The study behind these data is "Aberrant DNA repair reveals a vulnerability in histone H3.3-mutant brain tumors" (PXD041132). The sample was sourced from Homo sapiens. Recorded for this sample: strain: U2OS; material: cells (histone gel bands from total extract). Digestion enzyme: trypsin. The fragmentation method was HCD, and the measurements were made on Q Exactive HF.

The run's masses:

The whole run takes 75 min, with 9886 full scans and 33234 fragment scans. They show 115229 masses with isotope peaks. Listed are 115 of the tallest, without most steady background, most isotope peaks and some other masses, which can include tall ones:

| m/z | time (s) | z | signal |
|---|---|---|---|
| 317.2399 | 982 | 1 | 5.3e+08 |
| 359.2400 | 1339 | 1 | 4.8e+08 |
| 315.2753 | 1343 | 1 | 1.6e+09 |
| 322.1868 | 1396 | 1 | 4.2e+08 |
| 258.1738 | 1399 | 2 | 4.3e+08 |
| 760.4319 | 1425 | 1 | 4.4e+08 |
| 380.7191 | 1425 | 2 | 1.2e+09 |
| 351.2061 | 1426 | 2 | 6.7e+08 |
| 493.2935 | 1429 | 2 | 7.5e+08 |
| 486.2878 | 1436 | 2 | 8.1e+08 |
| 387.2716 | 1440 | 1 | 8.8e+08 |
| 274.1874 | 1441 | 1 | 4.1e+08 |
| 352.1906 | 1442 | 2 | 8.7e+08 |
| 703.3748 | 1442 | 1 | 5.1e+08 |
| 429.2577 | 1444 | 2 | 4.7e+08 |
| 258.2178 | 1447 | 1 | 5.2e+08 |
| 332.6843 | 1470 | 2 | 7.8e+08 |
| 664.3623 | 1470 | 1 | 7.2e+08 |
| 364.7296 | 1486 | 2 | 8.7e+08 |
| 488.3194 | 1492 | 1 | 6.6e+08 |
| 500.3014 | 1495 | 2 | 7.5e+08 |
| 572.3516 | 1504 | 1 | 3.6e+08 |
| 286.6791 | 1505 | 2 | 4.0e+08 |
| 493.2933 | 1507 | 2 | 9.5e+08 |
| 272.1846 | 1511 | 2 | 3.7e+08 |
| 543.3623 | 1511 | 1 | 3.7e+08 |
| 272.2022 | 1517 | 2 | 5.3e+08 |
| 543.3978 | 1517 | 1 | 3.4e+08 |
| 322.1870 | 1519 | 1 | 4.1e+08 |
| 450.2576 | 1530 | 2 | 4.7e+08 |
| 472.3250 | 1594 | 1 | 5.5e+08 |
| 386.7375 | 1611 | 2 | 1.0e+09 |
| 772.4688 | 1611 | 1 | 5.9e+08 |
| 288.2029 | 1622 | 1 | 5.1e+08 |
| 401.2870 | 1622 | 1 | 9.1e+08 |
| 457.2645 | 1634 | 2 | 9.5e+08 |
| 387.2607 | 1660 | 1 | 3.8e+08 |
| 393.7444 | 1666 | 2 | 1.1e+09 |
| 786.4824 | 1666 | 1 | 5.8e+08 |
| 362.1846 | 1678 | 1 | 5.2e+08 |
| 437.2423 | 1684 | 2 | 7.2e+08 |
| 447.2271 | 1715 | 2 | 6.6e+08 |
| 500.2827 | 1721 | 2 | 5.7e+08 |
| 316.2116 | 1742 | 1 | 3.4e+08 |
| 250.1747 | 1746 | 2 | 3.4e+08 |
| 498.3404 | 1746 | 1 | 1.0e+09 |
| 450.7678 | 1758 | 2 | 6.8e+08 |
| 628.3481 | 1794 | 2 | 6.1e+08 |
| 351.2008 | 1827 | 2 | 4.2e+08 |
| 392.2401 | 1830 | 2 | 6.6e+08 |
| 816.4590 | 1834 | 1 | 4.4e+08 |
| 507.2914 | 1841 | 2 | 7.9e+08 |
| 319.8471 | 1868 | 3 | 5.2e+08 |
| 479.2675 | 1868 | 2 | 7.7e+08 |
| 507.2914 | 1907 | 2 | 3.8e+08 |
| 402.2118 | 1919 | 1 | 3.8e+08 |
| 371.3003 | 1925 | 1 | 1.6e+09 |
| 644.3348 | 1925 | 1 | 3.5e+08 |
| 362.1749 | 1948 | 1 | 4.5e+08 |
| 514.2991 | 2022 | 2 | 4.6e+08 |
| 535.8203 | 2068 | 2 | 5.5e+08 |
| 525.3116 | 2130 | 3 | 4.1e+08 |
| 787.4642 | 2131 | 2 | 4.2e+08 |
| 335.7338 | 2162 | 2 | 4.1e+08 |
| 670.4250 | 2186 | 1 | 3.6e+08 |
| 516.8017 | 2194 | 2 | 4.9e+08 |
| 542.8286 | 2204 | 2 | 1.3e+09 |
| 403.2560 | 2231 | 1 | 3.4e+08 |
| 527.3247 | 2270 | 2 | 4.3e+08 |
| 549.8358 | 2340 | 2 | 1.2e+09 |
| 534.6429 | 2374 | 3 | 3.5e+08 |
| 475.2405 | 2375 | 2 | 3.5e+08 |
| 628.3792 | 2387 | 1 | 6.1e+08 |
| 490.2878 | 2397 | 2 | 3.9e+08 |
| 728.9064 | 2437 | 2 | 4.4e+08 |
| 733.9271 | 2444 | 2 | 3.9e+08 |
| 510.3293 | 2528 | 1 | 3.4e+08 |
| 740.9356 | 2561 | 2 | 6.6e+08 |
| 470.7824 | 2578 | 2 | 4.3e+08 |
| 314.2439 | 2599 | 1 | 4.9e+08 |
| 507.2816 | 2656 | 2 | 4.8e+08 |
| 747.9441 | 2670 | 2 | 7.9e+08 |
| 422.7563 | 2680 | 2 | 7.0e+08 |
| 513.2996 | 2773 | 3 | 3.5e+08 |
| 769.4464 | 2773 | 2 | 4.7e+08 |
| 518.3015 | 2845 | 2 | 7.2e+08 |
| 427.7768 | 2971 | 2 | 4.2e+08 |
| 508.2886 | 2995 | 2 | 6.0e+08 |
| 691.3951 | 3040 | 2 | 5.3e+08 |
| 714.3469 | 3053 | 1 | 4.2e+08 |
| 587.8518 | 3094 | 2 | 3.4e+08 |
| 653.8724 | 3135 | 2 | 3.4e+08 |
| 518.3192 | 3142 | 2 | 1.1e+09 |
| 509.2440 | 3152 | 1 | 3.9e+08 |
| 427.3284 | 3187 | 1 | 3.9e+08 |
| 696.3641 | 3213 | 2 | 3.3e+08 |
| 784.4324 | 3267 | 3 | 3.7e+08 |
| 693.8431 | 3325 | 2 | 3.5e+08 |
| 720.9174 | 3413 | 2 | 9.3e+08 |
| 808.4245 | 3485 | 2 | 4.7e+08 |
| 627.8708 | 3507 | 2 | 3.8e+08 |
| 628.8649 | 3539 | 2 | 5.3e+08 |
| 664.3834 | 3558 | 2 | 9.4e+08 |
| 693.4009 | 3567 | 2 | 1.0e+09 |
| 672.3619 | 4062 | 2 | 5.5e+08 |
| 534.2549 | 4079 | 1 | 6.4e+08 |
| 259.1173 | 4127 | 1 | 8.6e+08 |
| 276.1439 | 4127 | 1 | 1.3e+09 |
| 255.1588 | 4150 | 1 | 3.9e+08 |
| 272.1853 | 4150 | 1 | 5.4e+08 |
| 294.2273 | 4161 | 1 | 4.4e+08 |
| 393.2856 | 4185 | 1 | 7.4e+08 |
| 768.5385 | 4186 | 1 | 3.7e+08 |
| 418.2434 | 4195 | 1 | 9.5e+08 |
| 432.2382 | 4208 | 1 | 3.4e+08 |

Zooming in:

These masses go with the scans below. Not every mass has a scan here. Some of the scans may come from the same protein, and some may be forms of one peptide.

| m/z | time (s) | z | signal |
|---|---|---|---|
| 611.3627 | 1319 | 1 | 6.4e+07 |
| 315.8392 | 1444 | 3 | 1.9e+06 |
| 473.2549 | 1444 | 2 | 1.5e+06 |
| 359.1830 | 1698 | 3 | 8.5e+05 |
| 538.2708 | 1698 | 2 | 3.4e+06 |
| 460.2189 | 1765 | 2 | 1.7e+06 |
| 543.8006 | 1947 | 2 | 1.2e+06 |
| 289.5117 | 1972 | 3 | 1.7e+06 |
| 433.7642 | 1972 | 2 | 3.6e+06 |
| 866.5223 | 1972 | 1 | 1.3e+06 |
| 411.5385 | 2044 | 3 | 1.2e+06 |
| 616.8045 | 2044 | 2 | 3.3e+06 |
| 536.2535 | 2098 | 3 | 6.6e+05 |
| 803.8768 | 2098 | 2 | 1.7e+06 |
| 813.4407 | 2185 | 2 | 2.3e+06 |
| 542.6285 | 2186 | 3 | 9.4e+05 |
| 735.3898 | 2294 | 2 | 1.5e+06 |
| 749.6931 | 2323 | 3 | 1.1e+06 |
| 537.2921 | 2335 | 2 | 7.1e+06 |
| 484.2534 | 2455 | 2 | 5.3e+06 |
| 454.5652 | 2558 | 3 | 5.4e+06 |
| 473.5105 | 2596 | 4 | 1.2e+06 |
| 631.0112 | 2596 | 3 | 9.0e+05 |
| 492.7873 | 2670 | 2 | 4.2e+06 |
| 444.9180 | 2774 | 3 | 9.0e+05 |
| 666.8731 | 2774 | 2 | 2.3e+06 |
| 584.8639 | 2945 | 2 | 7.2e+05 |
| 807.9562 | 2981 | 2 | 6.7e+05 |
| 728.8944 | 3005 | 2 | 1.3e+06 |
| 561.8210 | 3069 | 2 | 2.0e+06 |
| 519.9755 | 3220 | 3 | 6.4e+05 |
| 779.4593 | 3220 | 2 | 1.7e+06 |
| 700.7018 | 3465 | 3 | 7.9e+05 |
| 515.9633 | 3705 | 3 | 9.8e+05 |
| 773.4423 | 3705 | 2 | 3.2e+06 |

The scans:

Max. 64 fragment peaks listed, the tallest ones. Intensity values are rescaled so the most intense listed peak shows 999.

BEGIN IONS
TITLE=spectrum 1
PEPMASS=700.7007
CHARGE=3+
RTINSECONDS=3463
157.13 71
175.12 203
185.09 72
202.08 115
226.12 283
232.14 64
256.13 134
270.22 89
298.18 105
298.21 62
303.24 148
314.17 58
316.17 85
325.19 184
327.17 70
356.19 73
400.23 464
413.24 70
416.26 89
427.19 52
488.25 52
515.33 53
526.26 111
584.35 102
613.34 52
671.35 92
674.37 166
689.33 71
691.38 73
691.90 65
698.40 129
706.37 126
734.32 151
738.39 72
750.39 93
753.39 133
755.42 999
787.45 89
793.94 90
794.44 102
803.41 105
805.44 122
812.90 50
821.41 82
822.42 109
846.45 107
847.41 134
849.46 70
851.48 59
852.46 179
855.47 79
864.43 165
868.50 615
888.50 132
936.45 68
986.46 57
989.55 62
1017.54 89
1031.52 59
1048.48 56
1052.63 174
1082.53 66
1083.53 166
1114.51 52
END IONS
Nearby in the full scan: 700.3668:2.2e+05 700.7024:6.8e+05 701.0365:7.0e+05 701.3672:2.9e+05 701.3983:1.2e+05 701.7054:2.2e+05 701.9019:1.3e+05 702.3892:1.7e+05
Assignment: SNPQVYMDIK[Propionyl]IGNK[Propionyl]PAGR [90%]
Source protein: Peptidyl-prolyl cis-trans isomerase E (PPIE, Q9UNP9)
Interpreted peaks: y7 = 755.42 | y8 = 868.50 | y4 = 400.23 | internal-PQ = 226.12 | y1 = 175.12 | internal-PQV = 325.19 | y9 = 1052.63 | internal-PQVYMD = 734.32 | y6 = 698.40 | b2 = 202.08 | b5 = 526.26 | y5 = 584.35 | internal-IK[Propionyl]-CO = 270.22 | internal-GNK[Propionyl] = 356.19 | y7-NH3 = 738.39 | b6 = 689.33 | internal-DIK[Propionyl] = 413.24 | y2 = 232.14 | internal-IK[Propionyl] = 298.21 | y8-NH3 = 851.48 | b9 = 1048.48 | internal-PQVY = 488.25 | b4 = 427.19

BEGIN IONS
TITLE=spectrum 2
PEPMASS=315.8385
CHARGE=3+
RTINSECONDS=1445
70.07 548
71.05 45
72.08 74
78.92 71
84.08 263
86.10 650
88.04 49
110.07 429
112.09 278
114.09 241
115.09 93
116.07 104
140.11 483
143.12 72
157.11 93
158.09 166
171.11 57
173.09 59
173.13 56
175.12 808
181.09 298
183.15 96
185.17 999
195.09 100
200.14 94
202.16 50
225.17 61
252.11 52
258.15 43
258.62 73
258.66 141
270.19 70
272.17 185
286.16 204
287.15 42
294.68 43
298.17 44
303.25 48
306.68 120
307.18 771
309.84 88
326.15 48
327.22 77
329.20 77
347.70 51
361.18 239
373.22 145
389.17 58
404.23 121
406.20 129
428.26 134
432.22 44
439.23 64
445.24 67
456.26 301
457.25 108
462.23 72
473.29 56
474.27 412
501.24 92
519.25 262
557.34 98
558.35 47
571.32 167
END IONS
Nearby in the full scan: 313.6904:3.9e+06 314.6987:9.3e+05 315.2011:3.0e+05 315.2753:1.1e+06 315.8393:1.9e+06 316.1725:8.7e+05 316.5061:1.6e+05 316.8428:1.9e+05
Assignment: HGGHK[Propionyl]TPR [90%]
Source protein: 5'-AMP-activated protein kinase subunit beta-1 (PRKAB1, Q9Y478)
Interpreted peaks: y1 = 175.12 | immonium P = 70.07 | immonium H = 110.07 | immonium R-NH3 = 112.09 | y2 = 272.17 | y1-NH3 = 158.09 | y3 = 373.22 | b2 = 195.09 | y4 = 557.34 | y1-H2O = 157.11 | precursor-H2O 3+ = 309.84 | b4 = 389.17 | b3 = 252.11 | y5 2+ = 347.70 | b5 2+ = 287.15

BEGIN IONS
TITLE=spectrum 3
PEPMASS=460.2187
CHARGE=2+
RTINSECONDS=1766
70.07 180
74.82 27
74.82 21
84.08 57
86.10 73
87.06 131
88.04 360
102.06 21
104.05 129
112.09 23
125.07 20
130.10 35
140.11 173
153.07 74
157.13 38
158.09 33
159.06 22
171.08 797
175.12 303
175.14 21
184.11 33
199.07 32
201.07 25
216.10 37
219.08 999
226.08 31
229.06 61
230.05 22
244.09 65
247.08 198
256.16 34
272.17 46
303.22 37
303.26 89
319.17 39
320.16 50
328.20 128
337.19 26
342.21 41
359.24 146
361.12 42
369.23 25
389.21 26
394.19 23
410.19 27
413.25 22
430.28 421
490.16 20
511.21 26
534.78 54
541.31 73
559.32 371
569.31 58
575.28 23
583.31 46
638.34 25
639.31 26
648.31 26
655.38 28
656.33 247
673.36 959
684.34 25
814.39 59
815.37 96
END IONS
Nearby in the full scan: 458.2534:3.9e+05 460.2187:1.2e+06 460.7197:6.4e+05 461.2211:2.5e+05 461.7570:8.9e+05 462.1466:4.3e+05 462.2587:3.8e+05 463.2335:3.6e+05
Assignment: DMNEAK[Propionyl]R [90%]
Source protein: NADH dehydrogenase [ubiquinone] 1 alpha subcomplex subunit 6 (NDUFA6, P56556)
Interpreted peaks: a2 = 219.08 | y5 = 673.36 | y3 = 430.28 | y4 = 559.32 | a1 = 88.04 | y1 = 175.12 | y5-NH3 = 656.33 | b2 = 247.08 | y2 = 359.24 | immonium N = 87.06 | immonium M = 104.05 | y4-H2O = 541.31 | internal-NE = 244.09 | b2-H2O = 229.06 | b3 = 361.12 | y2-NH3 = 342.21 | internal-NE-CO = 216.10 | internal-AK[Propionyl] = 256.16 | y1-NH3 = 158.09 | internal-NE-H2O = 226.08 | y5 2+ = 337.19 | y6-NH3 2+ = 394.19 | immonium R-NH3 = 112.09 | y3-NH3 = 413.25 | immonium E = 102.06 | b4 = 490.16

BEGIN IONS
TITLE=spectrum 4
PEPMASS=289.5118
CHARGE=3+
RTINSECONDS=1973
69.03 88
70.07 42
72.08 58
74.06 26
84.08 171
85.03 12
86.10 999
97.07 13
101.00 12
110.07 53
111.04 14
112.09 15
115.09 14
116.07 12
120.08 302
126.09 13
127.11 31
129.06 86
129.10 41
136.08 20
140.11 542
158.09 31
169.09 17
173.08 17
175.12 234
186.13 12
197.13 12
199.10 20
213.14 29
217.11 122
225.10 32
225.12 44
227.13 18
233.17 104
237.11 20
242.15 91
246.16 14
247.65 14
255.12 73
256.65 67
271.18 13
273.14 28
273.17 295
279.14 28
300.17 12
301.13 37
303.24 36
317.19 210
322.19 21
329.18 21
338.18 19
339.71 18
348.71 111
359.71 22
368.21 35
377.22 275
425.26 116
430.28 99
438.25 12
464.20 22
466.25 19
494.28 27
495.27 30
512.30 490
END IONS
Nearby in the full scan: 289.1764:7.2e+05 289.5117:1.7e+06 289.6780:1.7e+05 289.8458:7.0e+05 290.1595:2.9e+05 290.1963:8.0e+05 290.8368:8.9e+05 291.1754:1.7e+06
Assignment: LGK[Propionyl]SHIR [85%]; or LGK[Propionyl]SHLR [5%]
Source protein: ATP-dependent RNA helicase DDX1 (DDX1, Q92499) (or a close relative)
Interpreted peaks (first sequence): immonium L/I = 86.10 | y4 = 512.30 | y6 2+ = 377.22 | y1 = 175.12 | y3 = 425.26 | y5 2+ = 348.71 | internal-GK[Propionyl] = 242.15 | y4 2+ = 256.65 | immonium H = 110.07 | y6-H2O 2+ = 368.21 | internal-SH = 225.10 | y1-NH3 = 158.09 | y4-NH3 = 495.27 | y3 2+ = 213.14 | y4-H2O = 494.28 | internal-GK[Propionyl]S = 329.18 | internal-SHI = 338.18 | y5-H2O 2+ = 339.71 | immonium R-NH3 = 112.09 | y4-H2O 2+ = 247.65 | y2-NH3 = 271.18

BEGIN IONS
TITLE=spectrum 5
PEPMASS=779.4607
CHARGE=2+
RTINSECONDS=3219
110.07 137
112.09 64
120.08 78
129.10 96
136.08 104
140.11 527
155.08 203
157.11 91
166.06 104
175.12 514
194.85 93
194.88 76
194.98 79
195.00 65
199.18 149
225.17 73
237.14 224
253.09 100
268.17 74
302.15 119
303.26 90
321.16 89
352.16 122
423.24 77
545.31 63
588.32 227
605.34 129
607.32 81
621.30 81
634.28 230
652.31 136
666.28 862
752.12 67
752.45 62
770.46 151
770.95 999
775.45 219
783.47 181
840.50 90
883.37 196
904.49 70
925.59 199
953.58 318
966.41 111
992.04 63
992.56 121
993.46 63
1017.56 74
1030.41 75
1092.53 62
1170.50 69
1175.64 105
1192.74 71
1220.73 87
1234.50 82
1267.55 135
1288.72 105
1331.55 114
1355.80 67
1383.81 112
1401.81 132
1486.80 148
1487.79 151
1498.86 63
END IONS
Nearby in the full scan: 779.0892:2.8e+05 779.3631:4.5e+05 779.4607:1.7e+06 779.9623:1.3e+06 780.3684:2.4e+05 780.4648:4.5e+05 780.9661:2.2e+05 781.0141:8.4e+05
Assignment: RIISK[Propionyl]EGIPGLYR [90%]
Source protein: Mitochondrial adenyl nucleotide antiporter SLC25A24 (SLC25A24, Q6NUK1)
Interpreted peaks: precursor-NH3 2+ = 770.95 | y1 = 175.12 | b8 = 953.58 | y7 = 775.45 | a8 = 925.59 | b6 = 783.47 | precursor-H2O 2+ = 770.46 | y12 = 1401.81 | y5 = 605.34 | b12 = 1383.81 | y11 = 1288.72 | y10 = 1175.64 | immonium Y = 136.08 | y1-H2O = 157.11 | b7 = 840.50 | y2-NH3 = 321.16 | b11 = 1220.73 | internal-GIP = 268.17 | a11 = 1192.74 | y8 = 904.49 | a12 = 1355.80 | immonium R-NH3 = 112.09

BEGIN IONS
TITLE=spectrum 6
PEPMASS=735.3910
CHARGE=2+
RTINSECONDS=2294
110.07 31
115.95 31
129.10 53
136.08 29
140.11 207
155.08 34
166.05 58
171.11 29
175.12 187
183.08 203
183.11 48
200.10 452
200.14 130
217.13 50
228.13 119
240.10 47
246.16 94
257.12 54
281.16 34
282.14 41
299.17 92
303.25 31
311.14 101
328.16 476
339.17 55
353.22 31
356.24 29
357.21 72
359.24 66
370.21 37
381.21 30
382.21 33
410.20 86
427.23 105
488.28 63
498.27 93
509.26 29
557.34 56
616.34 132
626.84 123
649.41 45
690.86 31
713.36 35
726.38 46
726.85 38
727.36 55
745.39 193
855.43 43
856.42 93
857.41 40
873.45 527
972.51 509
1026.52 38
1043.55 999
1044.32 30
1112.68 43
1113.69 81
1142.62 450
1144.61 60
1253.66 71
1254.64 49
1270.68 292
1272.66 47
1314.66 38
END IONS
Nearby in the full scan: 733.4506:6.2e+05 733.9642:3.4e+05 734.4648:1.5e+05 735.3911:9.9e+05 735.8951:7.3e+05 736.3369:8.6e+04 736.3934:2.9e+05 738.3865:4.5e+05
Assignment: AQQVAVQEQEIAR [99%]
Source protein: Flotillin-1 (FLOT1, O75955)
Interpreted peaks: y9 = 1043.55 | y7 = 873.45 | y8 = 972.51 | b3 = 328.16 | b2 = 200.10 | y10 = 1142.62 | y11 = 1270.68 | b2-NH3 = 183.08 | y6 = 745.39 | y1 = 175.12 | y5 = 616.34 | internal-QV-CO = 200.14 | y11-H2O 2+ = 626.84 | internal-QV = 228.13 | b4 = 427.23 | b3-NH3 = 311.14 | y2 = 246.16 | b5 = 498.27 | y7-NH3 = 856.42 | internal-QVA = 299.17 | b4-NH3 = 410.20 | y11-NH3 = 1253.66 | y3 = 359.24 | y4 = 488.28 | internal-QQ = 257.12 | y7-H2O = 855.43 | y9-NH3 = 1026.52 | internal-VA = 171.11

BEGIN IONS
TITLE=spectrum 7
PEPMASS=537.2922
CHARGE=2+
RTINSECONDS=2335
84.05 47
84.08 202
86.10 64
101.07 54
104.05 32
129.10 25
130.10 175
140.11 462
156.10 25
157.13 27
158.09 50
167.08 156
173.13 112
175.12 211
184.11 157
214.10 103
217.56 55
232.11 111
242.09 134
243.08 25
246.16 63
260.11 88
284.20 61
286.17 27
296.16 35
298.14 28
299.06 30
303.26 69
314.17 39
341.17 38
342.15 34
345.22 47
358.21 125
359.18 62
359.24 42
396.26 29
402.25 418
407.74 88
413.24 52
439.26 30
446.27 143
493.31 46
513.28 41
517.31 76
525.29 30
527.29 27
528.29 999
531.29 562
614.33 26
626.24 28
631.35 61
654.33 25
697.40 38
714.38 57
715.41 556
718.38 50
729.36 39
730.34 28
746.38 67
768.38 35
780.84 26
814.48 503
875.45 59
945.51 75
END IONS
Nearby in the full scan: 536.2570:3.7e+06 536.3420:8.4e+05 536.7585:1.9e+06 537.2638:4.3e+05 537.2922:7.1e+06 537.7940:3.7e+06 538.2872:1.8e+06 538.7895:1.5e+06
Assignment: QMVK[Propionyl]EGGIR [90%]
Source protein: Mitochondrial adenyl nucleotide antiporter SLC25A24 (SLC25A24, Q6NUK1)
Interpreted peaks: precursor-H2O 2+ = 528.29 | y5 = 531.29 | y6 = 715.41 | y7 = 814.48 | y4 = 402.25 | y1 = 175.12 | b2-H2O = 242.09 | y6 2+ = 358.21 | a2 = 232.11 | y7 2+ = 407.74 | b2 = 260.11 | y8 = 945.51 | immonium L/I = 86.10 | b3 = 359.18 | internal-VK[Propionyl] = 284.20 | a1 = 101.07 | internal-VK[Propionyl]E = 413.24 | y1-NH3 = 158.09 | immonium E-H2O = 84.05 | y3 = 345.22 | y5-H2O = 513.28 | internal-K[Propionyl]E = 314.17 | b6 = 729.36 | b3-H2O = 341.17 | y6-H2O = 697.40 | b7-H2O = 768.38 | internal-K[Propionyl]E-H2O = 296.16 | b3-NH3 = 342.15 | immonium M = 104.05 | b4-H2O = 525.29 | b5-H2O = 654.33 | b2-NH3 = 243.08

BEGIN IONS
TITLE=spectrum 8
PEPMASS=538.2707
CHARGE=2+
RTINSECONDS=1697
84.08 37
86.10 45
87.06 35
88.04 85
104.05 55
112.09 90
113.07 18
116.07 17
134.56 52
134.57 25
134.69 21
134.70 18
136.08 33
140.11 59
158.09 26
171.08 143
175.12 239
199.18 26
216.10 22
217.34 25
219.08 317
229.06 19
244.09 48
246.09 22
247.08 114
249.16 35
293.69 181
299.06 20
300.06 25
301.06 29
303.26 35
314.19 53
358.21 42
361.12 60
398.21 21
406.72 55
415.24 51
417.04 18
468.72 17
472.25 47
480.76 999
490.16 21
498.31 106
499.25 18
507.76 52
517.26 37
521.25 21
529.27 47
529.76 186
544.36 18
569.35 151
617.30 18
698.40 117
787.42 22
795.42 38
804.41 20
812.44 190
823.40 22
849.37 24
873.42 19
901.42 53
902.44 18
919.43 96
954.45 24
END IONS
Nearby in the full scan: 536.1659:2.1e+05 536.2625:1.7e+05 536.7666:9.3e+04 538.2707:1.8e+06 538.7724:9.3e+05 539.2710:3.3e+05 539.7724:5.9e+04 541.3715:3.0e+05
Against scan 3, this peptide measures about 156.10 Da heavier. The peaks in common include scan 3's b2, b3, b4 and y1. Moved by the same mass, divided by the ion's charge: that scan's y5 2+ to 415.24 (y6 2+ here).
Assignment: DMNEAK[Propionyl]RR [90%]
Source protein: NADH dehydrogenase [ubiquinone] 1 alpha subcomplex subunit 6 (NDUFA6, P56556)
Interpreted peaks: y7 2+ = 480.76 | a2 = 219.08 | y1 = 175.12 | y6-NH3 = 812.44 | precursor-NH3 2+ = 529.76 | y4 2+ = 293.69 | y4-NH3 = 569.35 | y5-NH3 = 698.40 | b2 = 247.08 | y3-NH3 = 498.31 | immonium R-NH3 = 112.09 | a1 = 88.04 | b3 = 361.12 | immonium M = 104.05 | y6-NH3 2+ = 406.72 | b7 = 901.42 | y2-NH3 = 314.19 | y6 2+ = 415.24 | internal-NE = 244.09 | y7-NH3 2+ = 472.25 | precursor-H2O 2+ = 529.27 | y5 2+ = 358.21 | immonium N = 87.06 | y1-NH3 = 158.09 | internal-MN = 246.09 | internal-NE-CO = 216.10 | b4 = 490.16 | b2-H2O = 229.06 | a7 = 873.42 | internal-NEAK[Propionyl] = 499.25

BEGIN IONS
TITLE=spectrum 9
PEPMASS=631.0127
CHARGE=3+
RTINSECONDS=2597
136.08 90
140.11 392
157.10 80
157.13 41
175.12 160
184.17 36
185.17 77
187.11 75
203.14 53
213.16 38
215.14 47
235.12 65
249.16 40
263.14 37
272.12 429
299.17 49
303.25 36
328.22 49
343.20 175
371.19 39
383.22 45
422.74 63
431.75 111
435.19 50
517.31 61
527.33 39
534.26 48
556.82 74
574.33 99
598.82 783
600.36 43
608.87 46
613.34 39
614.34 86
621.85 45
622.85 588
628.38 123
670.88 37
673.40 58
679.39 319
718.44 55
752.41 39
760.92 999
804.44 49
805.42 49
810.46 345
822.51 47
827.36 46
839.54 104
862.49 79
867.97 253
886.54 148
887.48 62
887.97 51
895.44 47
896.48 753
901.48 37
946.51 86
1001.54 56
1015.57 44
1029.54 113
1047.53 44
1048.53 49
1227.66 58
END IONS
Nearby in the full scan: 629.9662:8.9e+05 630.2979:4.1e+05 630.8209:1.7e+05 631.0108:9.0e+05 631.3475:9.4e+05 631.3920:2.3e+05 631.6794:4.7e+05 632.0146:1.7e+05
Assignment: VGDVYIPREPHTK[Propionyl]APR [85%]
Source protein: Serine/arginine-rich splicing factor 8 (SRSF8, Q9BRL6)
Interpreted peaks: y12 2+ = 760.92 | y15 2+ = 896.48 | y10 2+ = 622.85 | b3 = 272.12 | y13 2+ = 810.46 | y11 2+ = 679.39 | y14 2+ = 867.97 | a4 = 343.20 | y1 = 175.12 | y5 = 628.38 | b9 = 1029.54 | y7 2+ = 431.75 | immonium Y = 136.08 | y10-NH3 2+ = 614.34 | b2 = 157.10 | y7 = 862.49 | internal-PH = 235.12 | y7-H2O 2+ = 422.74 | y15-H2O 2+ = 887.48 | y10-NH3 = 1227.66 | a9 = 1001.54 | y15-NH3 2+ = 887.97 | internal-GDVY = 435.19 | b5 = 534.26 | y6 2+ = 383.22 | y12-NH3 2+ = 752.41 | b4 = 371.19 | y4 = 527.33 | internal-VY = 263.14 | y11-NH3 2+ = 670.88

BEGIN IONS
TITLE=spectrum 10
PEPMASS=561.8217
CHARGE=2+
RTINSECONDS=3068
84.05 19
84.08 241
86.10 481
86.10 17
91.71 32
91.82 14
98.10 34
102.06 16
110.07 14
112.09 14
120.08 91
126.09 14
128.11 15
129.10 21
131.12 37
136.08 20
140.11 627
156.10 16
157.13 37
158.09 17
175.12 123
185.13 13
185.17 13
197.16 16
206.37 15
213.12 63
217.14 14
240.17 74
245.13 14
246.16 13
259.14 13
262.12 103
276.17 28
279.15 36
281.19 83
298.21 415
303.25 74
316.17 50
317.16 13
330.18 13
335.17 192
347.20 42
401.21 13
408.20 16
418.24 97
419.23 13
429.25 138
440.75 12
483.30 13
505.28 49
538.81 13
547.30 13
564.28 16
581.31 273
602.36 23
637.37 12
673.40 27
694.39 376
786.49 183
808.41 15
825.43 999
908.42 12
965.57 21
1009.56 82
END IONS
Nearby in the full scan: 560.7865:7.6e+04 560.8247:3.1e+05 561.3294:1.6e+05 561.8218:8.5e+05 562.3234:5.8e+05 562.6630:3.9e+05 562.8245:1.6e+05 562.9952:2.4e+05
Assignment: LK[Propionyl]MLYAATR [90%]
Source protein: Twinfilin-2 (TWF2, Q6IBS0)
Interpreted peaks: y7 = 825.43 | immonium L/I = 86.10 | b2 = 298.21 | y6 = 694.39 | y5 = 581.31 | b3 = 429.25 | y1 = 175.12 | y4 = 418.24 | b2-NH3 = 281.19 | y8 = 1009.56 | internal-K[Propionyl]M = 316.17 | y8 2+ = 505.28 | y3 = 347.20 | y2 = 276.17 | immonium Y = 136.08 | y1-NH3 = 158.09 | y5-NH3 = 564.28 | internal-MLY = 408.20 | y7-NH3 = 808.41 | internal-ML-CO = 217.14 | immonium R-NH3 = 112.09 | internal-ML = 245.13 | y2-NH3 = 259.14 | y4-NH3 = 401.21 | y3-NH3 = 330.18

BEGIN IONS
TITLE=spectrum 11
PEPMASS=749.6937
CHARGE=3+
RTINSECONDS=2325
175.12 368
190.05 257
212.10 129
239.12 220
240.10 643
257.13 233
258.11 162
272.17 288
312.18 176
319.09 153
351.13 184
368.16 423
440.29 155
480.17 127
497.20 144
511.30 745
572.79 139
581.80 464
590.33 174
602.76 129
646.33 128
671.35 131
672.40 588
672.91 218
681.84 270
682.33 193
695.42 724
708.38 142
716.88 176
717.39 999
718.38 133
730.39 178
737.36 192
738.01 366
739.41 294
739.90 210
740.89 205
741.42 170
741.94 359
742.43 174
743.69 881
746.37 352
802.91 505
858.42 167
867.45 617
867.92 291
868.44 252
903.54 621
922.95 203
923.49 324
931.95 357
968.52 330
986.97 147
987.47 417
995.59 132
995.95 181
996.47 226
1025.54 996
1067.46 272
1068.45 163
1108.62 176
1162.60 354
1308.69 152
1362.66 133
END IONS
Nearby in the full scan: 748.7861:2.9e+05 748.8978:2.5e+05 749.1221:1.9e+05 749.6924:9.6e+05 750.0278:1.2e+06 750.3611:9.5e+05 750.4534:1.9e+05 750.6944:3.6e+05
Assignment: QQQEELEAEHGTGDK[Propionyl]PAAPR [90%]
Source protein: Bystin (BYSL, Q13895)
Interpreted peaks: y10 = 1025.54 | precursor-H2O 3+ = 743.69 | y5 = 511.30 | y6 = 695.42 | b2-NH3 = 240.10 | y15 2+ = 802.91 | y11 2+ = 581.80 | b3-NH3 = 368.16 | y18-NH3 2+ = 987.47 | y1 = 175.12 | y17 2+ = 931.95 | y11 = 1162.60 | y14 2+ = 746.37 | y9 = 968.52 | y2 = 272.17 | b9-H2O = 1067.46 | y13 2+ = 681.84 | b2 = 257.13 | b2-H2O = 239.12 | y17-H2O 2+ = 922.95 | y14-H2O 2+ = 737.36 | y16-H2O 2+ = 858.42 | b9-NH3 = 1068.45 | internal-QE = 258.11 | y18-H2O 2+ = 986.97 | b4-NH3 = 497.20 | b10-H2O 2+ = 602.76 | y12 2+ = 646.33

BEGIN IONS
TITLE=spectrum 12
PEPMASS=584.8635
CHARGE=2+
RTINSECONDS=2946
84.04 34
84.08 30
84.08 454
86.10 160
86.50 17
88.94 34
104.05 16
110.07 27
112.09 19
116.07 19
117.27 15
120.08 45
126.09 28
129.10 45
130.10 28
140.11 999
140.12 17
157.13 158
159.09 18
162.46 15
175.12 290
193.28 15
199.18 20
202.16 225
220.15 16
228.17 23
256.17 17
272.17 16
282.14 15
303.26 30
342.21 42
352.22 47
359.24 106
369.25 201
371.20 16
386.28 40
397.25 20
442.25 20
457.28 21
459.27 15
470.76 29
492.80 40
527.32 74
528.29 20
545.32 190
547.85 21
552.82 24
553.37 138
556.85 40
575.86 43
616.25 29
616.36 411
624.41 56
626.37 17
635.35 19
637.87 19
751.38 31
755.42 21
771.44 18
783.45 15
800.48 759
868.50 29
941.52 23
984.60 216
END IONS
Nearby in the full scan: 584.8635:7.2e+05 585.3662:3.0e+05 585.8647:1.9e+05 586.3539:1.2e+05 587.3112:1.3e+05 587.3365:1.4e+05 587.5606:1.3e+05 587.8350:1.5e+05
Assignment: AAILK[Propionyl]AQVAAR at M+1 [85%]
Source protein: Small nuclear ribonucleoprotein Sm D3 (SNRPD3, P62318)
Interpreted peaks: y1 = 175.12 | b4 = 369.25 | immonium L/I = 86.10 | b5 = 553.37 | b6 = 624.41 | precursor-NH3 2+ = 575.86 | immonium Q-NH3 = 84.04 | a3 = 228.17 | immonium R-NH3 = 112.09 | b3 = 256.17

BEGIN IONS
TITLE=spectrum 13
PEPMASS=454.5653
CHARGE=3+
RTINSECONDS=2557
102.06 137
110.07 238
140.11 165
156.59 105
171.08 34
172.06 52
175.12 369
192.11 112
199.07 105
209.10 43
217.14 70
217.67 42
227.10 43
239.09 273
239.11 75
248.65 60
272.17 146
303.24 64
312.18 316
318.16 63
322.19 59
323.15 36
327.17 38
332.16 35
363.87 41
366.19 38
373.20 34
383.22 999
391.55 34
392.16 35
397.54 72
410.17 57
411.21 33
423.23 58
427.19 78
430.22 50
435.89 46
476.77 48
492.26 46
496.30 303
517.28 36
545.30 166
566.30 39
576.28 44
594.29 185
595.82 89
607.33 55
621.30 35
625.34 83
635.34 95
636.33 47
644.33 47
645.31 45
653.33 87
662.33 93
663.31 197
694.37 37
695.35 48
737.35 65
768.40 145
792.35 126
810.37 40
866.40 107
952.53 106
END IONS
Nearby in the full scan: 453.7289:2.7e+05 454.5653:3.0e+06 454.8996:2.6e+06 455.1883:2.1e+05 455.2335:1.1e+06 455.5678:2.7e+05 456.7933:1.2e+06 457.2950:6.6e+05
Assignment: not identified

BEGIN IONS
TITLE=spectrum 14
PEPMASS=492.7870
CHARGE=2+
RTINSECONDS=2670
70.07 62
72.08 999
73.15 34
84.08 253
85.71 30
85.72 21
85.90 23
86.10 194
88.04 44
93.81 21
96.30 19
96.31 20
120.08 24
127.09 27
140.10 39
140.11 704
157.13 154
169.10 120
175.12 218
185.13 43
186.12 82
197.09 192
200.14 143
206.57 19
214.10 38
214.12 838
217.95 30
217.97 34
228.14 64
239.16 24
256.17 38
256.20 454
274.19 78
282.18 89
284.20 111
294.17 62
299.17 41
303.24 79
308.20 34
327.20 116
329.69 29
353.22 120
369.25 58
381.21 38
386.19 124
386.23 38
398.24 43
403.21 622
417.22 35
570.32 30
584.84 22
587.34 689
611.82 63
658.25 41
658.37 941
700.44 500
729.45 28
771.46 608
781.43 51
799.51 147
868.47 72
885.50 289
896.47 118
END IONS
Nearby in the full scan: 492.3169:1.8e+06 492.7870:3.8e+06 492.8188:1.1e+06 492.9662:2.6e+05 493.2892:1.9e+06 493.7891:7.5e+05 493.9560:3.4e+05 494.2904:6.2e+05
Assignment: VNLAK[Propionyl]PMR [90%]
Source protein: Peptidyl-prolyl cis-trans isomerase E (PPIE, Q9UNP9)
Interpreted peaks: immonium V = 72.08 | y5 = 658.37 | b2 = 214.12 | y4 = 587.34 | y3 = 403.21 | y6 = 771.46 | y7 = 885.50 | y1 = 175.12 | immonium L/I = 86.10 | b2-NH3 = 197.09 | internal-LA-CO = 157.13 | internal-NL-CO = 200.14 | y3-NH3 = 386.19 | internal-AK[Propionyl]P = 353.22 | b3 = 327.20 | internal-K[Propionyl]P = 282.18 | a2 = 186.12 | y7-NH3 = 868.47 | internal-NL = 228.14 | y4 2+ = 294.17 | immonium P = 70.07 | internal-LAK[Propionyl] = 369.25 | internal-LA = 185.13 | b4 = 398.24 | internal-NLA = 299.17 | y6 2+ = 386.23 | b4-NH3 = 381.21 | y5 2+ = 329.69

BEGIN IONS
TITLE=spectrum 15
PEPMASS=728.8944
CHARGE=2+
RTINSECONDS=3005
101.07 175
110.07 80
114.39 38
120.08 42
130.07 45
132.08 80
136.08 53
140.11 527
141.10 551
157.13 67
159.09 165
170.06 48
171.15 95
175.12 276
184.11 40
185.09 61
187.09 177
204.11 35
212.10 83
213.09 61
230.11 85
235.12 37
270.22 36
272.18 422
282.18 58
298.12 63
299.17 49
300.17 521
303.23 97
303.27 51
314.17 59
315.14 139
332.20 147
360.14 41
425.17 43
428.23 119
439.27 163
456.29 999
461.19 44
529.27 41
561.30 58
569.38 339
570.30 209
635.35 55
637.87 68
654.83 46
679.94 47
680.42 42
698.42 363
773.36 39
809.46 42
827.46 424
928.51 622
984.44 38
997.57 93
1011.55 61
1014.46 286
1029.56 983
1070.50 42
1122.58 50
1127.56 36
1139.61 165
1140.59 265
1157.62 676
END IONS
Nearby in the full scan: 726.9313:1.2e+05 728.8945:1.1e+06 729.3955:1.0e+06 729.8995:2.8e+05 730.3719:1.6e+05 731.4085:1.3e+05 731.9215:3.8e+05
Assignment: LWQTTEEIPK[Propionyl]R [90%]
Source protein: Large ribosomal subunit protein mL37 (MRPL37, Q9BZE1)
Interpreted peaks: y3 = 456.29 | y8 = 1029.56 | y9 = 1157.62 | y7 = 928.51 | b2 = 300.17 | y6 = 827.46 | a2 = 272.18 | y5 = 698.42 | y4 = 569.38 | y1 = 175.12 | y9-NH3 = 1140.59 | immonium Q = 101.07 | immonium W = 159.09 | y9-H2O = 1139.61 | y3-NH3 = 439.27 | internal-WQ = 315.14 | b3 = 428.23 | internal-QT = 230.11 | internal-QT-H2O = 212.10 | y8-H2O = 1011.55 | internal-PK[Propionyl] = 282.18 | internal-TTEE = 461.19 | internal-TEE = 360.14 | b4 = 529.27

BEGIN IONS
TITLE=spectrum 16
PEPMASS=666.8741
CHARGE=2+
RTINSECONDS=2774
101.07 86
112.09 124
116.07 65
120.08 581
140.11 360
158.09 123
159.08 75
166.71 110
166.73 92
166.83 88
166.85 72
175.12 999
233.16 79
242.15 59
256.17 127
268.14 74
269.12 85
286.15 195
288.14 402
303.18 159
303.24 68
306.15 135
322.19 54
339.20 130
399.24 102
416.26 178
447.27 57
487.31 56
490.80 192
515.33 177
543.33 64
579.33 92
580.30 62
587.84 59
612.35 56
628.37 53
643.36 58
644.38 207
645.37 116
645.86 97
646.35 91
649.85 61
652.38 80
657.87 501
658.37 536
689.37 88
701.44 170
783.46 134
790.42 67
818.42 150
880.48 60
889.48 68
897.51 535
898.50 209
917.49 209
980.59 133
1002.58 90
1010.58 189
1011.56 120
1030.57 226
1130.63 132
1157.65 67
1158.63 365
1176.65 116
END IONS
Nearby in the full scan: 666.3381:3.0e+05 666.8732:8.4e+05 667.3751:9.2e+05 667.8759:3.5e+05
Assignment: ASFLNREVLQR [99%]
Source protein: Xaa-Pro dipeptidase (PEPD, P12955)
Interpreted peaks: y1 = 175.12 | immonium F = 120.08 | precursor-NH3 2+ = 658.37 | precursor-H2O 2+ = 657.87 | b3-H2O = 288.14 | b10 = 1158.63 | b9 = 1030.57 | b8 = 917.49 | y5 = 644.38 | y2-NH3 = 286.15 | y8-NH3 = 1010.58 | y3 = 416.26 | y4 = 515.33 | y2 = 303.18 | b7 = 818.42 | b3 = 306.15 | a10 = 1130.63 | immonium R-NH3 = 112.09 | y1-NH3 = 158.09 | y3-NH3 = 399.24 | y9-NH3 2+ = 579.33 | a9 = 1002.58 | b6 = 689.37 | immonium Q = 101.07 | b2 = 159.08 | y9-NH3 = 1157.65 | internal-LQ = 242.15 | y9 2+ = 587.84

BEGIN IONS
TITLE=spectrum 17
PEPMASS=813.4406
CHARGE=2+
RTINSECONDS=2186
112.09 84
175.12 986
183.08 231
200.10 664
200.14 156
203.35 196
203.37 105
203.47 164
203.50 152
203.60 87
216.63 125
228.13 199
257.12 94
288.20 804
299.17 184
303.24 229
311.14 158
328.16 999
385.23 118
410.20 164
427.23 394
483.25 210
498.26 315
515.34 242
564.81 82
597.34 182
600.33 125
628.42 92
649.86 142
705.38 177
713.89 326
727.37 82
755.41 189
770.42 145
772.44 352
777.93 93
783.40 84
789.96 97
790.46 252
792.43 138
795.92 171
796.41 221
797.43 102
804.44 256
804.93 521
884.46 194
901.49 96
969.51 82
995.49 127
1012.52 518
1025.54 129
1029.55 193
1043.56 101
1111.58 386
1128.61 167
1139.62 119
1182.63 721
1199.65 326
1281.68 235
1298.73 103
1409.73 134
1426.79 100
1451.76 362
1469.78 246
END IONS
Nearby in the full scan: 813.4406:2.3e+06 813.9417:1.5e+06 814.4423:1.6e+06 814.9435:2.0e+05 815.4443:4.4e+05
Against scan 6, the neutral mass is about 156.10 Da heavier. The peaks in common include that scan's b2, b3, b4, b5 and y1. Shifted by that mass: scan 6's y3 to 515.34 (y4 here), y5 to 772.44 (y6 here), y6 to 901.49 (y7 here), y7 to 1029.55 (y8 here), y8 to 1128.61 (y9 here).
Assignment: AQQVAVQEQEIARR [99%]
Source protein: Flotillin-1 (FLOT1, O75955)
Interpreted peaks: b3 = 328.16 | y1 = 175.12 | y10-NH3 = 1182.63 | b2 = 200.10 | precursor-NH3 2+ = 804.93 | y8-NH3 = 1012.52 | b4 = 427.23 | y9-NH3 = 1111.58 | b13 = 1451.76 | y6 = 772.44 | y12 2+ = 713.89 | y10 = 1199.65 | b5 = 498.26 | precursor-H2O 2+ = 804.44 | y4 = 515.34 | y11-NH3 = 1281.68 | b2-NH3 = 183.08 | internal-QV = 228.13 | y7-NH3 = 884.46 | y8 = 1029.55 | y6-NH3 = 755.41 | internal-QVA = 299.17 | b6 = 597.34 | y12-NH3 2+ = 705.38 | y9 = 1128.61 | b4-NH3 = 410.20 | b3-NH3 = 311.14 | internal-QV-CO = 200.14 | y11 2+ = 649.86 | y12-NH3 = 1409.73 | y10 2+ = 600.33 | y3-NH3 = 385.23 | y11 = 1298.73 | y12 = 1426.79 | y7 = 901.49 | internal-QQ = 257.12 | y13 2+ = 777.93 | immonium R-NH3 = 112.09 | y9 2+ = 564.81

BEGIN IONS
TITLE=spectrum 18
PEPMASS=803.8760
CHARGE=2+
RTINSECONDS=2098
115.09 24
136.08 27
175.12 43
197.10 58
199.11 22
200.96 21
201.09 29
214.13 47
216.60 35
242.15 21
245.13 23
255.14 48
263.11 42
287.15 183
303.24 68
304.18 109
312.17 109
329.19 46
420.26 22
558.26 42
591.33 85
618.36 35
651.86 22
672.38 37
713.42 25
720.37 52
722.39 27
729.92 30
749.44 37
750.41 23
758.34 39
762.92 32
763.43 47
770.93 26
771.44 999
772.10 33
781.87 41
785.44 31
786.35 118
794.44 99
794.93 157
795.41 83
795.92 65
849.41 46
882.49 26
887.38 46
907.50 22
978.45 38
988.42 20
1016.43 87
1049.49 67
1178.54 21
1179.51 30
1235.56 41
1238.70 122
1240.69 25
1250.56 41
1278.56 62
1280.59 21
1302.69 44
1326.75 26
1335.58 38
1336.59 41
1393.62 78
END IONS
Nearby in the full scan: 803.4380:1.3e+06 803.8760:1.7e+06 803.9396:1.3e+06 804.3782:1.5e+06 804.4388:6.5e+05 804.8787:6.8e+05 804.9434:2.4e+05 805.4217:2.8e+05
Assignment: GRGTGEAEEEYVGPR [99%]
Source protein: Bystin (BYSL, Q13895)
Interpreted peaks: y3-NH3 = 312.17 | b10 = 1016.43 | y5 = 591.33 | y13 = 1393.62 | y9 = 1049.49 | b12 = 1278.56 | b2-NH3 = 197.10 | y6 = 720.37 | y2-NH3 = 255.14 | b2 = 214.13 | b9 = 887.38 | y3 = 329.19 | y7 = 849.41 | y1 = 175.12 | b6 = 558.26 | y11 = 1235.56 | a12 = 1250.56 | y12 = 1336.59 | b8 = 758.34 | y8 = 978.45 | b13 = 1335.58 | immonium Y = 136.08 | y10 = 1178.54

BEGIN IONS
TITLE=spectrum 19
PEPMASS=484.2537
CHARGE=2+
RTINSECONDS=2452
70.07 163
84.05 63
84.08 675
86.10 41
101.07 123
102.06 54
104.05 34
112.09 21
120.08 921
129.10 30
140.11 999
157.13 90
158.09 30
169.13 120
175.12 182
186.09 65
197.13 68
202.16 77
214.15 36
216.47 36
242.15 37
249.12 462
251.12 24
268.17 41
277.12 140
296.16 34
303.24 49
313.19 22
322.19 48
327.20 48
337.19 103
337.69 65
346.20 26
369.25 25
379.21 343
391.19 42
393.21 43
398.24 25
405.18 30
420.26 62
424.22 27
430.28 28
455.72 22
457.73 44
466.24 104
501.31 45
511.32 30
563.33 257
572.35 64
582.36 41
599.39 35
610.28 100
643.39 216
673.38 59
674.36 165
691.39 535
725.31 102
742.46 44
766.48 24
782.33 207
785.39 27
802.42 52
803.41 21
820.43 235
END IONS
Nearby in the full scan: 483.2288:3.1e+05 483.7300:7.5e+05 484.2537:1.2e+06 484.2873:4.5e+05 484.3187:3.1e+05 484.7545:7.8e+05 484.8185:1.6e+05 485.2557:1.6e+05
Assignment: FEQK[Propionyl]GFR [90%]
Source protein: Nucleoside diphosphate kinase B (NME2, P22392) (or a close relative)
Interpreted peaks: immonium F = 120.08 | y5 = 691.39 | a2 = 249.12 | y3 = 379.21 | y4 = 563.33 | y6 = 820.43 | y1 = 175.12 | y5-NH3 = 674.36 | b2 = 277.12 | immonium Q = 101.07 | y5-NH3 2+ = 337.69 | immonium E-H2O = 84.05 | immonium E = 102.06 | y6-H2O = 802.42 | y2 = 322.19 | internal-K[Propionyl]G = 242.15 | internal-K[Propionyl]G-CO = 214.15 | y1-NH3 = 158.09 | b3 = 405.18 | y5 2+ = 346.20 | internal-QK[Propionyl] = 313.19 | immonium R-NH3 = 112.09 | y6-NH3 = 803.41

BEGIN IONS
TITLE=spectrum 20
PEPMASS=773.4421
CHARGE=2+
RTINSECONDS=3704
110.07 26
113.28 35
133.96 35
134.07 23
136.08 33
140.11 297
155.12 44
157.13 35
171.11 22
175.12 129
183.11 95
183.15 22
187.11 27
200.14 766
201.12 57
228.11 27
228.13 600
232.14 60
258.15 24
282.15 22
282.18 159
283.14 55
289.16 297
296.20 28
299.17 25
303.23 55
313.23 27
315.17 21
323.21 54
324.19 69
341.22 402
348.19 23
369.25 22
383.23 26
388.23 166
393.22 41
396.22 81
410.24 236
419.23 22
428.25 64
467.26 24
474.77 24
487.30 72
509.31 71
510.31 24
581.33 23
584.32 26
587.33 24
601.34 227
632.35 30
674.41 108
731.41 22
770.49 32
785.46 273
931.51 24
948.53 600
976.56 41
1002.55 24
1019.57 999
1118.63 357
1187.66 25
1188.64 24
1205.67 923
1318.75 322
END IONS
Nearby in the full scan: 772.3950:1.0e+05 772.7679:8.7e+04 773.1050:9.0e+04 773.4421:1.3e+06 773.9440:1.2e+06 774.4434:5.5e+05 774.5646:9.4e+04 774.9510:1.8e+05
Assignment: NLLSVAYK[Propionyl]NVVGGR [90%]
Source protein: 14-3-3 protein theta (YWHAQ, P27348)
Interpreted peaks: y9 = 1019.57 | y11 = 1205.67 | a2 = 200.14 | b2 = 228.13 | y8 = 948.53 | b3 = 341.22 | y10 = 1118.63 | y12 = 1318.75 | y3 = 289.16 | y7 = 785.46 | b4-H2O = 410.24 | y6 = 601.34 | y4 = 388.23 | y1 = 175.12 | internal-LS-H2O = 183.11 | y5 = 487.30 | b5-H2O = 509.31 | b3-NH3 = 324.19 | b4 = 428.25 | y2 = 232.14 | internal-LS = 201.12 | b3-H2O = 323.21 | immonium Y = 136.08 | a3 = 313.23 | internal-SV = 187.11 | y6-NH3 = 584.32 | internal-K[Propionyl]N = 299.17 | y11-H2O = 1187.66 | y8-NH3 = 931.51 | y11-NH3 = 1188.64 | y8 2+ = 474.77 | y9-NH3 = 1002.55 | internal-SVA = 258.15 | internal-YK[Propionyl] = 348.19 | b6-NH3 = 581.33 | internal-VA = 171.11 | internal-AYK[Propionyl] = 419.23

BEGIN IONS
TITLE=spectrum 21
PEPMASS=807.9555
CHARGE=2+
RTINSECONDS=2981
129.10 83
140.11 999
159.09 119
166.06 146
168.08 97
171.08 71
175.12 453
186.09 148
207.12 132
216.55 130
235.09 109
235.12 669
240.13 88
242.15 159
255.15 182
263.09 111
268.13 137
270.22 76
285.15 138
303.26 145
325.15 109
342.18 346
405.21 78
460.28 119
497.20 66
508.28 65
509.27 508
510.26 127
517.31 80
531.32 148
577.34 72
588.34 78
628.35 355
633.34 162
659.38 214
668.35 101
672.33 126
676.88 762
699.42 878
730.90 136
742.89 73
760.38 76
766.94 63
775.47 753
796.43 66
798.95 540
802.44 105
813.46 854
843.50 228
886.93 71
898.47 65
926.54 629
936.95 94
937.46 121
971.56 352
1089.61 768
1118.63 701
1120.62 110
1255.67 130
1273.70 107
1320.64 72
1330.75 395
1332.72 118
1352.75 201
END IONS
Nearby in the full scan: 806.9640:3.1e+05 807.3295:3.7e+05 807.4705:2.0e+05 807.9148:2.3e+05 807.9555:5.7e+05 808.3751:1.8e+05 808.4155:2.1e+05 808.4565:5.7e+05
Assignment: QGVGK[Propionyl]YINPAATK[Propionyl]R [90%]
Source protein: RING-type E3 ubiquitin-protein ligase PPIL2 (PPIL2, Q13356)
Interpreted peaks: y6 = 699.42 | y7 = 813.46 | y9 = 1089.61 | y8 = 926.54 | precursor-H2O 2+ = 798.95 | b5-NH3 = 509.27 | y1 = 175.12 | y11 = 1330.75 | b4 = 342.18 | internal-GK[Propionyl] = 242.15 | y4 = 531.32 | b2 = 186.09 | b3 = 285.15 | b3-NH3 = 268.13 | b6-NH3 = 672.33 | y3 = 460.28 | b4-NH3 = 325.15 | b7 = 802.44 | b2-H2O = 168.08 | internal-PAA = 240.13 | y7-NH3 = 796.43 | b5-H2O = 508.28 | b8-H2O = 898.47

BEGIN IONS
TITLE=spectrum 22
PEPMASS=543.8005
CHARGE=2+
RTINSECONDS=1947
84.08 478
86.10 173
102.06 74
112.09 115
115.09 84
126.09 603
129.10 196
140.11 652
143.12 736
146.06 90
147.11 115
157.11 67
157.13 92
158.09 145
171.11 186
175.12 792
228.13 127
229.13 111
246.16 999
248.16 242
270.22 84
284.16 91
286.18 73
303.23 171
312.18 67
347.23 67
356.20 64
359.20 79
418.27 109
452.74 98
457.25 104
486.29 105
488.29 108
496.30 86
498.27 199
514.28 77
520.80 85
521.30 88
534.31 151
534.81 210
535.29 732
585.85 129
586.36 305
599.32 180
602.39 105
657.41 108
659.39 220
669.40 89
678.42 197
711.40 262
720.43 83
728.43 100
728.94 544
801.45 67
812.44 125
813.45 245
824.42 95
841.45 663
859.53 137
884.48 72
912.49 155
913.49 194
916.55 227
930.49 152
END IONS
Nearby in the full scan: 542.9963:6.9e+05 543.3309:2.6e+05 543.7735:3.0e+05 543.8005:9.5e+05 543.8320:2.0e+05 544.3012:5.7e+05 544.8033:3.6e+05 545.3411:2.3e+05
Assignment: REK[Propionyl]ELEAR [90%]
Source protein: Flotillin-1 (FLOT1, O75955)
Interpreted peaks: y2 = 246.16 | y1 = 175.12 | precursor-NH3 2+ = 535.29 | b6 = 841.45 | a6 = 813.45 | b4 = 599.32 | immonium L/I = 86.10 | b7 = 912.49 | y7 = 930.49 | y1-NH3 = 158.09 | immonium R-NH3 = 112.09 | y2-NH3 = 229.13 | y4 = 488.29 | b6-NH3 = 824.42 | immonium E = 102.06 | y6 = 801.45 | y1-H2O = 157.11

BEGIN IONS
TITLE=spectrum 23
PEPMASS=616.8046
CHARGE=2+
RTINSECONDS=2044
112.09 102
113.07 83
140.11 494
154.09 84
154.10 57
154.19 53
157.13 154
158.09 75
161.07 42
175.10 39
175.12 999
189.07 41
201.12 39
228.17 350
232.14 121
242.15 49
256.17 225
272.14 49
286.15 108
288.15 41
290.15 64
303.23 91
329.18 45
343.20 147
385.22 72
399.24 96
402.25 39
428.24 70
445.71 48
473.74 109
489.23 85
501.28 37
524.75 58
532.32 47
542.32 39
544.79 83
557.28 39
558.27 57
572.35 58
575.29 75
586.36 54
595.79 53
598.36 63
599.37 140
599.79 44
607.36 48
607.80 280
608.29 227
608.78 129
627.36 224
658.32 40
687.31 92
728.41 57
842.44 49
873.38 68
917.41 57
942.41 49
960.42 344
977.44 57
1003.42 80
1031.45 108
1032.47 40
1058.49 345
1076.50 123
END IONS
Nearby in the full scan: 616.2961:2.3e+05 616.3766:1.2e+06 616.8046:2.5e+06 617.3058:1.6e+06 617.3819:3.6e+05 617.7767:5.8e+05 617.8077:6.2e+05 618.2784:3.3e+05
Assignment: K[Propionyl]ASWEERDR [90%]
Source protein: Small ribosomal subunit protein mS22 (MRPS22, P82650)
Interpreted peaks: y1 = 175.12 | a2 = 228.17 | b8 = 1058.49 | y7-NH3 = 960.42 | precursor-H2O 2+ = 607.80 | precursor-NH3 2+ = 608.29 | b2 = 256.17 | a1 = 157.13 | b3 = 343.20 | y8-NH3 = 1031.45 | internal-ER = 286.15 | immonium R-NH3 = 112.09 | y5-NH3 = 687.31 | y7 2+ = 489.23 | y1-NH3 = 158.09 | y4 = 575.29 | y3-H2O = 428.24 | y6-NH3 = 873.38 | y2 = 290.15 | y8 2+ = 524.75 | y4-NH3 = 558.27 | y7 = 977.44 | y2-H2O = 272.14 | y6 2+ = 445.71 | y4 2+ = 288.15 | b5 = 658.32 | y4-H2O = 557.28

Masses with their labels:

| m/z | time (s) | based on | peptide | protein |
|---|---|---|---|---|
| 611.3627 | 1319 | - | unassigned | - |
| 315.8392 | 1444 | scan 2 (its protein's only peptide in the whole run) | HGGHK[Propionyl]TPR | PRKAB1 (rests on one peptide) |
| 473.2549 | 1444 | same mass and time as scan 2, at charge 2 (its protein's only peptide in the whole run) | HGGHK[Propionyl]TPR | PRKAB1 (rests on one peptide) |
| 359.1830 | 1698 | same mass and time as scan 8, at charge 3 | DMNEAK[Propionyl]RR | NDUFA6 |
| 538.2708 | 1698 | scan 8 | DMNEAK[Propionyl]RR | NDUFA6 |
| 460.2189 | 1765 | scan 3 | DMNEAK[Propionyl]R | NDUFA6 |
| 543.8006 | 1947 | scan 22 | REK[Propionyl]ELEAR | FLOT1 |
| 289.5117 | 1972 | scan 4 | LGK[Propionyl]SHIR | DDX1 (or a close relative) |
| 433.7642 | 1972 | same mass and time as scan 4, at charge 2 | LGK[Propionyl]SHIR | DDX1 (or a close relative) |
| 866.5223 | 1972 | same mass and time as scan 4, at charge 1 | LGK[Propionyl]SHIR | DDX1 (or a close relative) |
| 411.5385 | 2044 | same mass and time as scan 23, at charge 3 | K[Propionyl]ASWEERDR | MRPS22 |
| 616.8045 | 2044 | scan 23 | K[Propionyl]ASWEERDR | MRPS22 |
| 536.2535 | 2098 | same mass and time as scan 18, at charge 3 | GRGTGEAEEEYVGPR | BYSL |
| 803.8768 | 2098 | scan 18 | GRGTGEAEEEYVGPR | BYSL |
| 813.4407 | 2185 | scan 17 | AQQVAVQEQEIARR | FLOT1 |
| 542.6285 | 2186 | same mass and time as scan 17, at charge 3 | AQQVAVQEQEIARR | FLOT1 |
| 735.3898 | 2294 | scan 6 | AQQVAVQEQEIAR | FLOT1 |
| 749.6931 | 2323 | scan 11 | QQQEELEAEHGTGDK[Propionyl]PAAPR | BYSL |
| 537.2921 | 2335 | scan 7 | QMVK[Propionyl]EGGIR | SLC25A24 |
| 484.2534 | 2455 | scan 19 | FEQK[Propionyl]GFR | NME2 (or a close relative) |
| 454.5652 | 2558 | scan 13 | unassigned | - |
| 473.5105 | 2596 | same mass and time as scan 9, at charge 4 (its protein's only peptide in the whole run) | VGDVYIPREPHTK[Propionyl]APR | SRSF8 (rests on one peptide) |
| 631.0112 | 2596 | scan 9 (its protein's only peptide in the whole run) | VGDVYIPREPHTK[Propionyl]APR | SRSF8 (rests on one peptide) |
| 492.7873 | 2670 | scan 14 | VNLAK[Propionyl]PMR | PPIE |
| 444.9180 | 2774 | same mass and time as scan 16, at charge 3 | ASFLNREVLQR | PEPD |
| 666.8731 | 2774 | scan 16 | ASFLNREVLQR | PEPD |
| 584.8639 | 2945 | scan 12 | AAILK[Propionyl]AQVAAR at M+1 | SNRPD3 |
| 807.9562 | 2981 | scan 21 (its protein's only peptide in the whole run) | QGVGK[Propionyl]YINPAATK[Propionyl]R | PPIL2 (rests on one peptide) |
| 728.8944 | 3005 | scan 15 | LWQTTEEIPK[Propionyl]R | MRPL37 |
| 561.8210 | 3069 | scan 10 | LK[Propionyl]MLYAATR | TWF2 |
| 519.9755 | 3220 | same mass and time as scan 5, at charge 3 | RIISK[Propionyl]EGIPGLYR | SLC25A24 |
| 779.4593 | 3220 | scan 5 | RIISK[Propionyl]EGIPGLYR | SLC25A24 |
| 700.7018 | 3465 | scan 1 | SNPQVYMDIK[Propionyl]IGNK[Propionyl]PAGR | PPIE |
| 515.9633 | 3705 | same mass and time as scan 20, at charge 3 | NLLSVAYK[Propionyl]NVVGGR | YWHAQ |
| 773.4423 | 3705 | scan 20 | NLLSVAYK[Propionyl]NVVGGR | YWHAQ |

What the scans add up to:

- Scans 1 and 14: 2 peptides of Peptidyl-prolyl cis-trans isomerase E (PPIE, Q9UNP9). These scans cover residues 79-86 and 138-155 of its 301 residues.
- Scans 3 and 8: 2 peptides of NADH dehydrogenase [ubiquinone] 1 alpha subcomplex subunit 6 (NDUFA6, P56556). These scans cover residues 24-31 of its 128 residues.
- Scans 5 and 7: 2 peptides of Mitochondrial adenyl nucleotide antiporter SLC25A24 (SLC25A24, Q6NUK1). These scans cover residues 240-248 and 433-445 of its 477 residues.
- Scans 6, 17 and 22: 3 peptides of Flotillin-1 (FLOT1, O75955). These scans cover residues 262-282 of its 427 residues.
- Scans 11 and 18: 2 peptides of Bystin (BYSL, Q13895). These scans cover residues 39-53 and 64-83 of its 437 residues.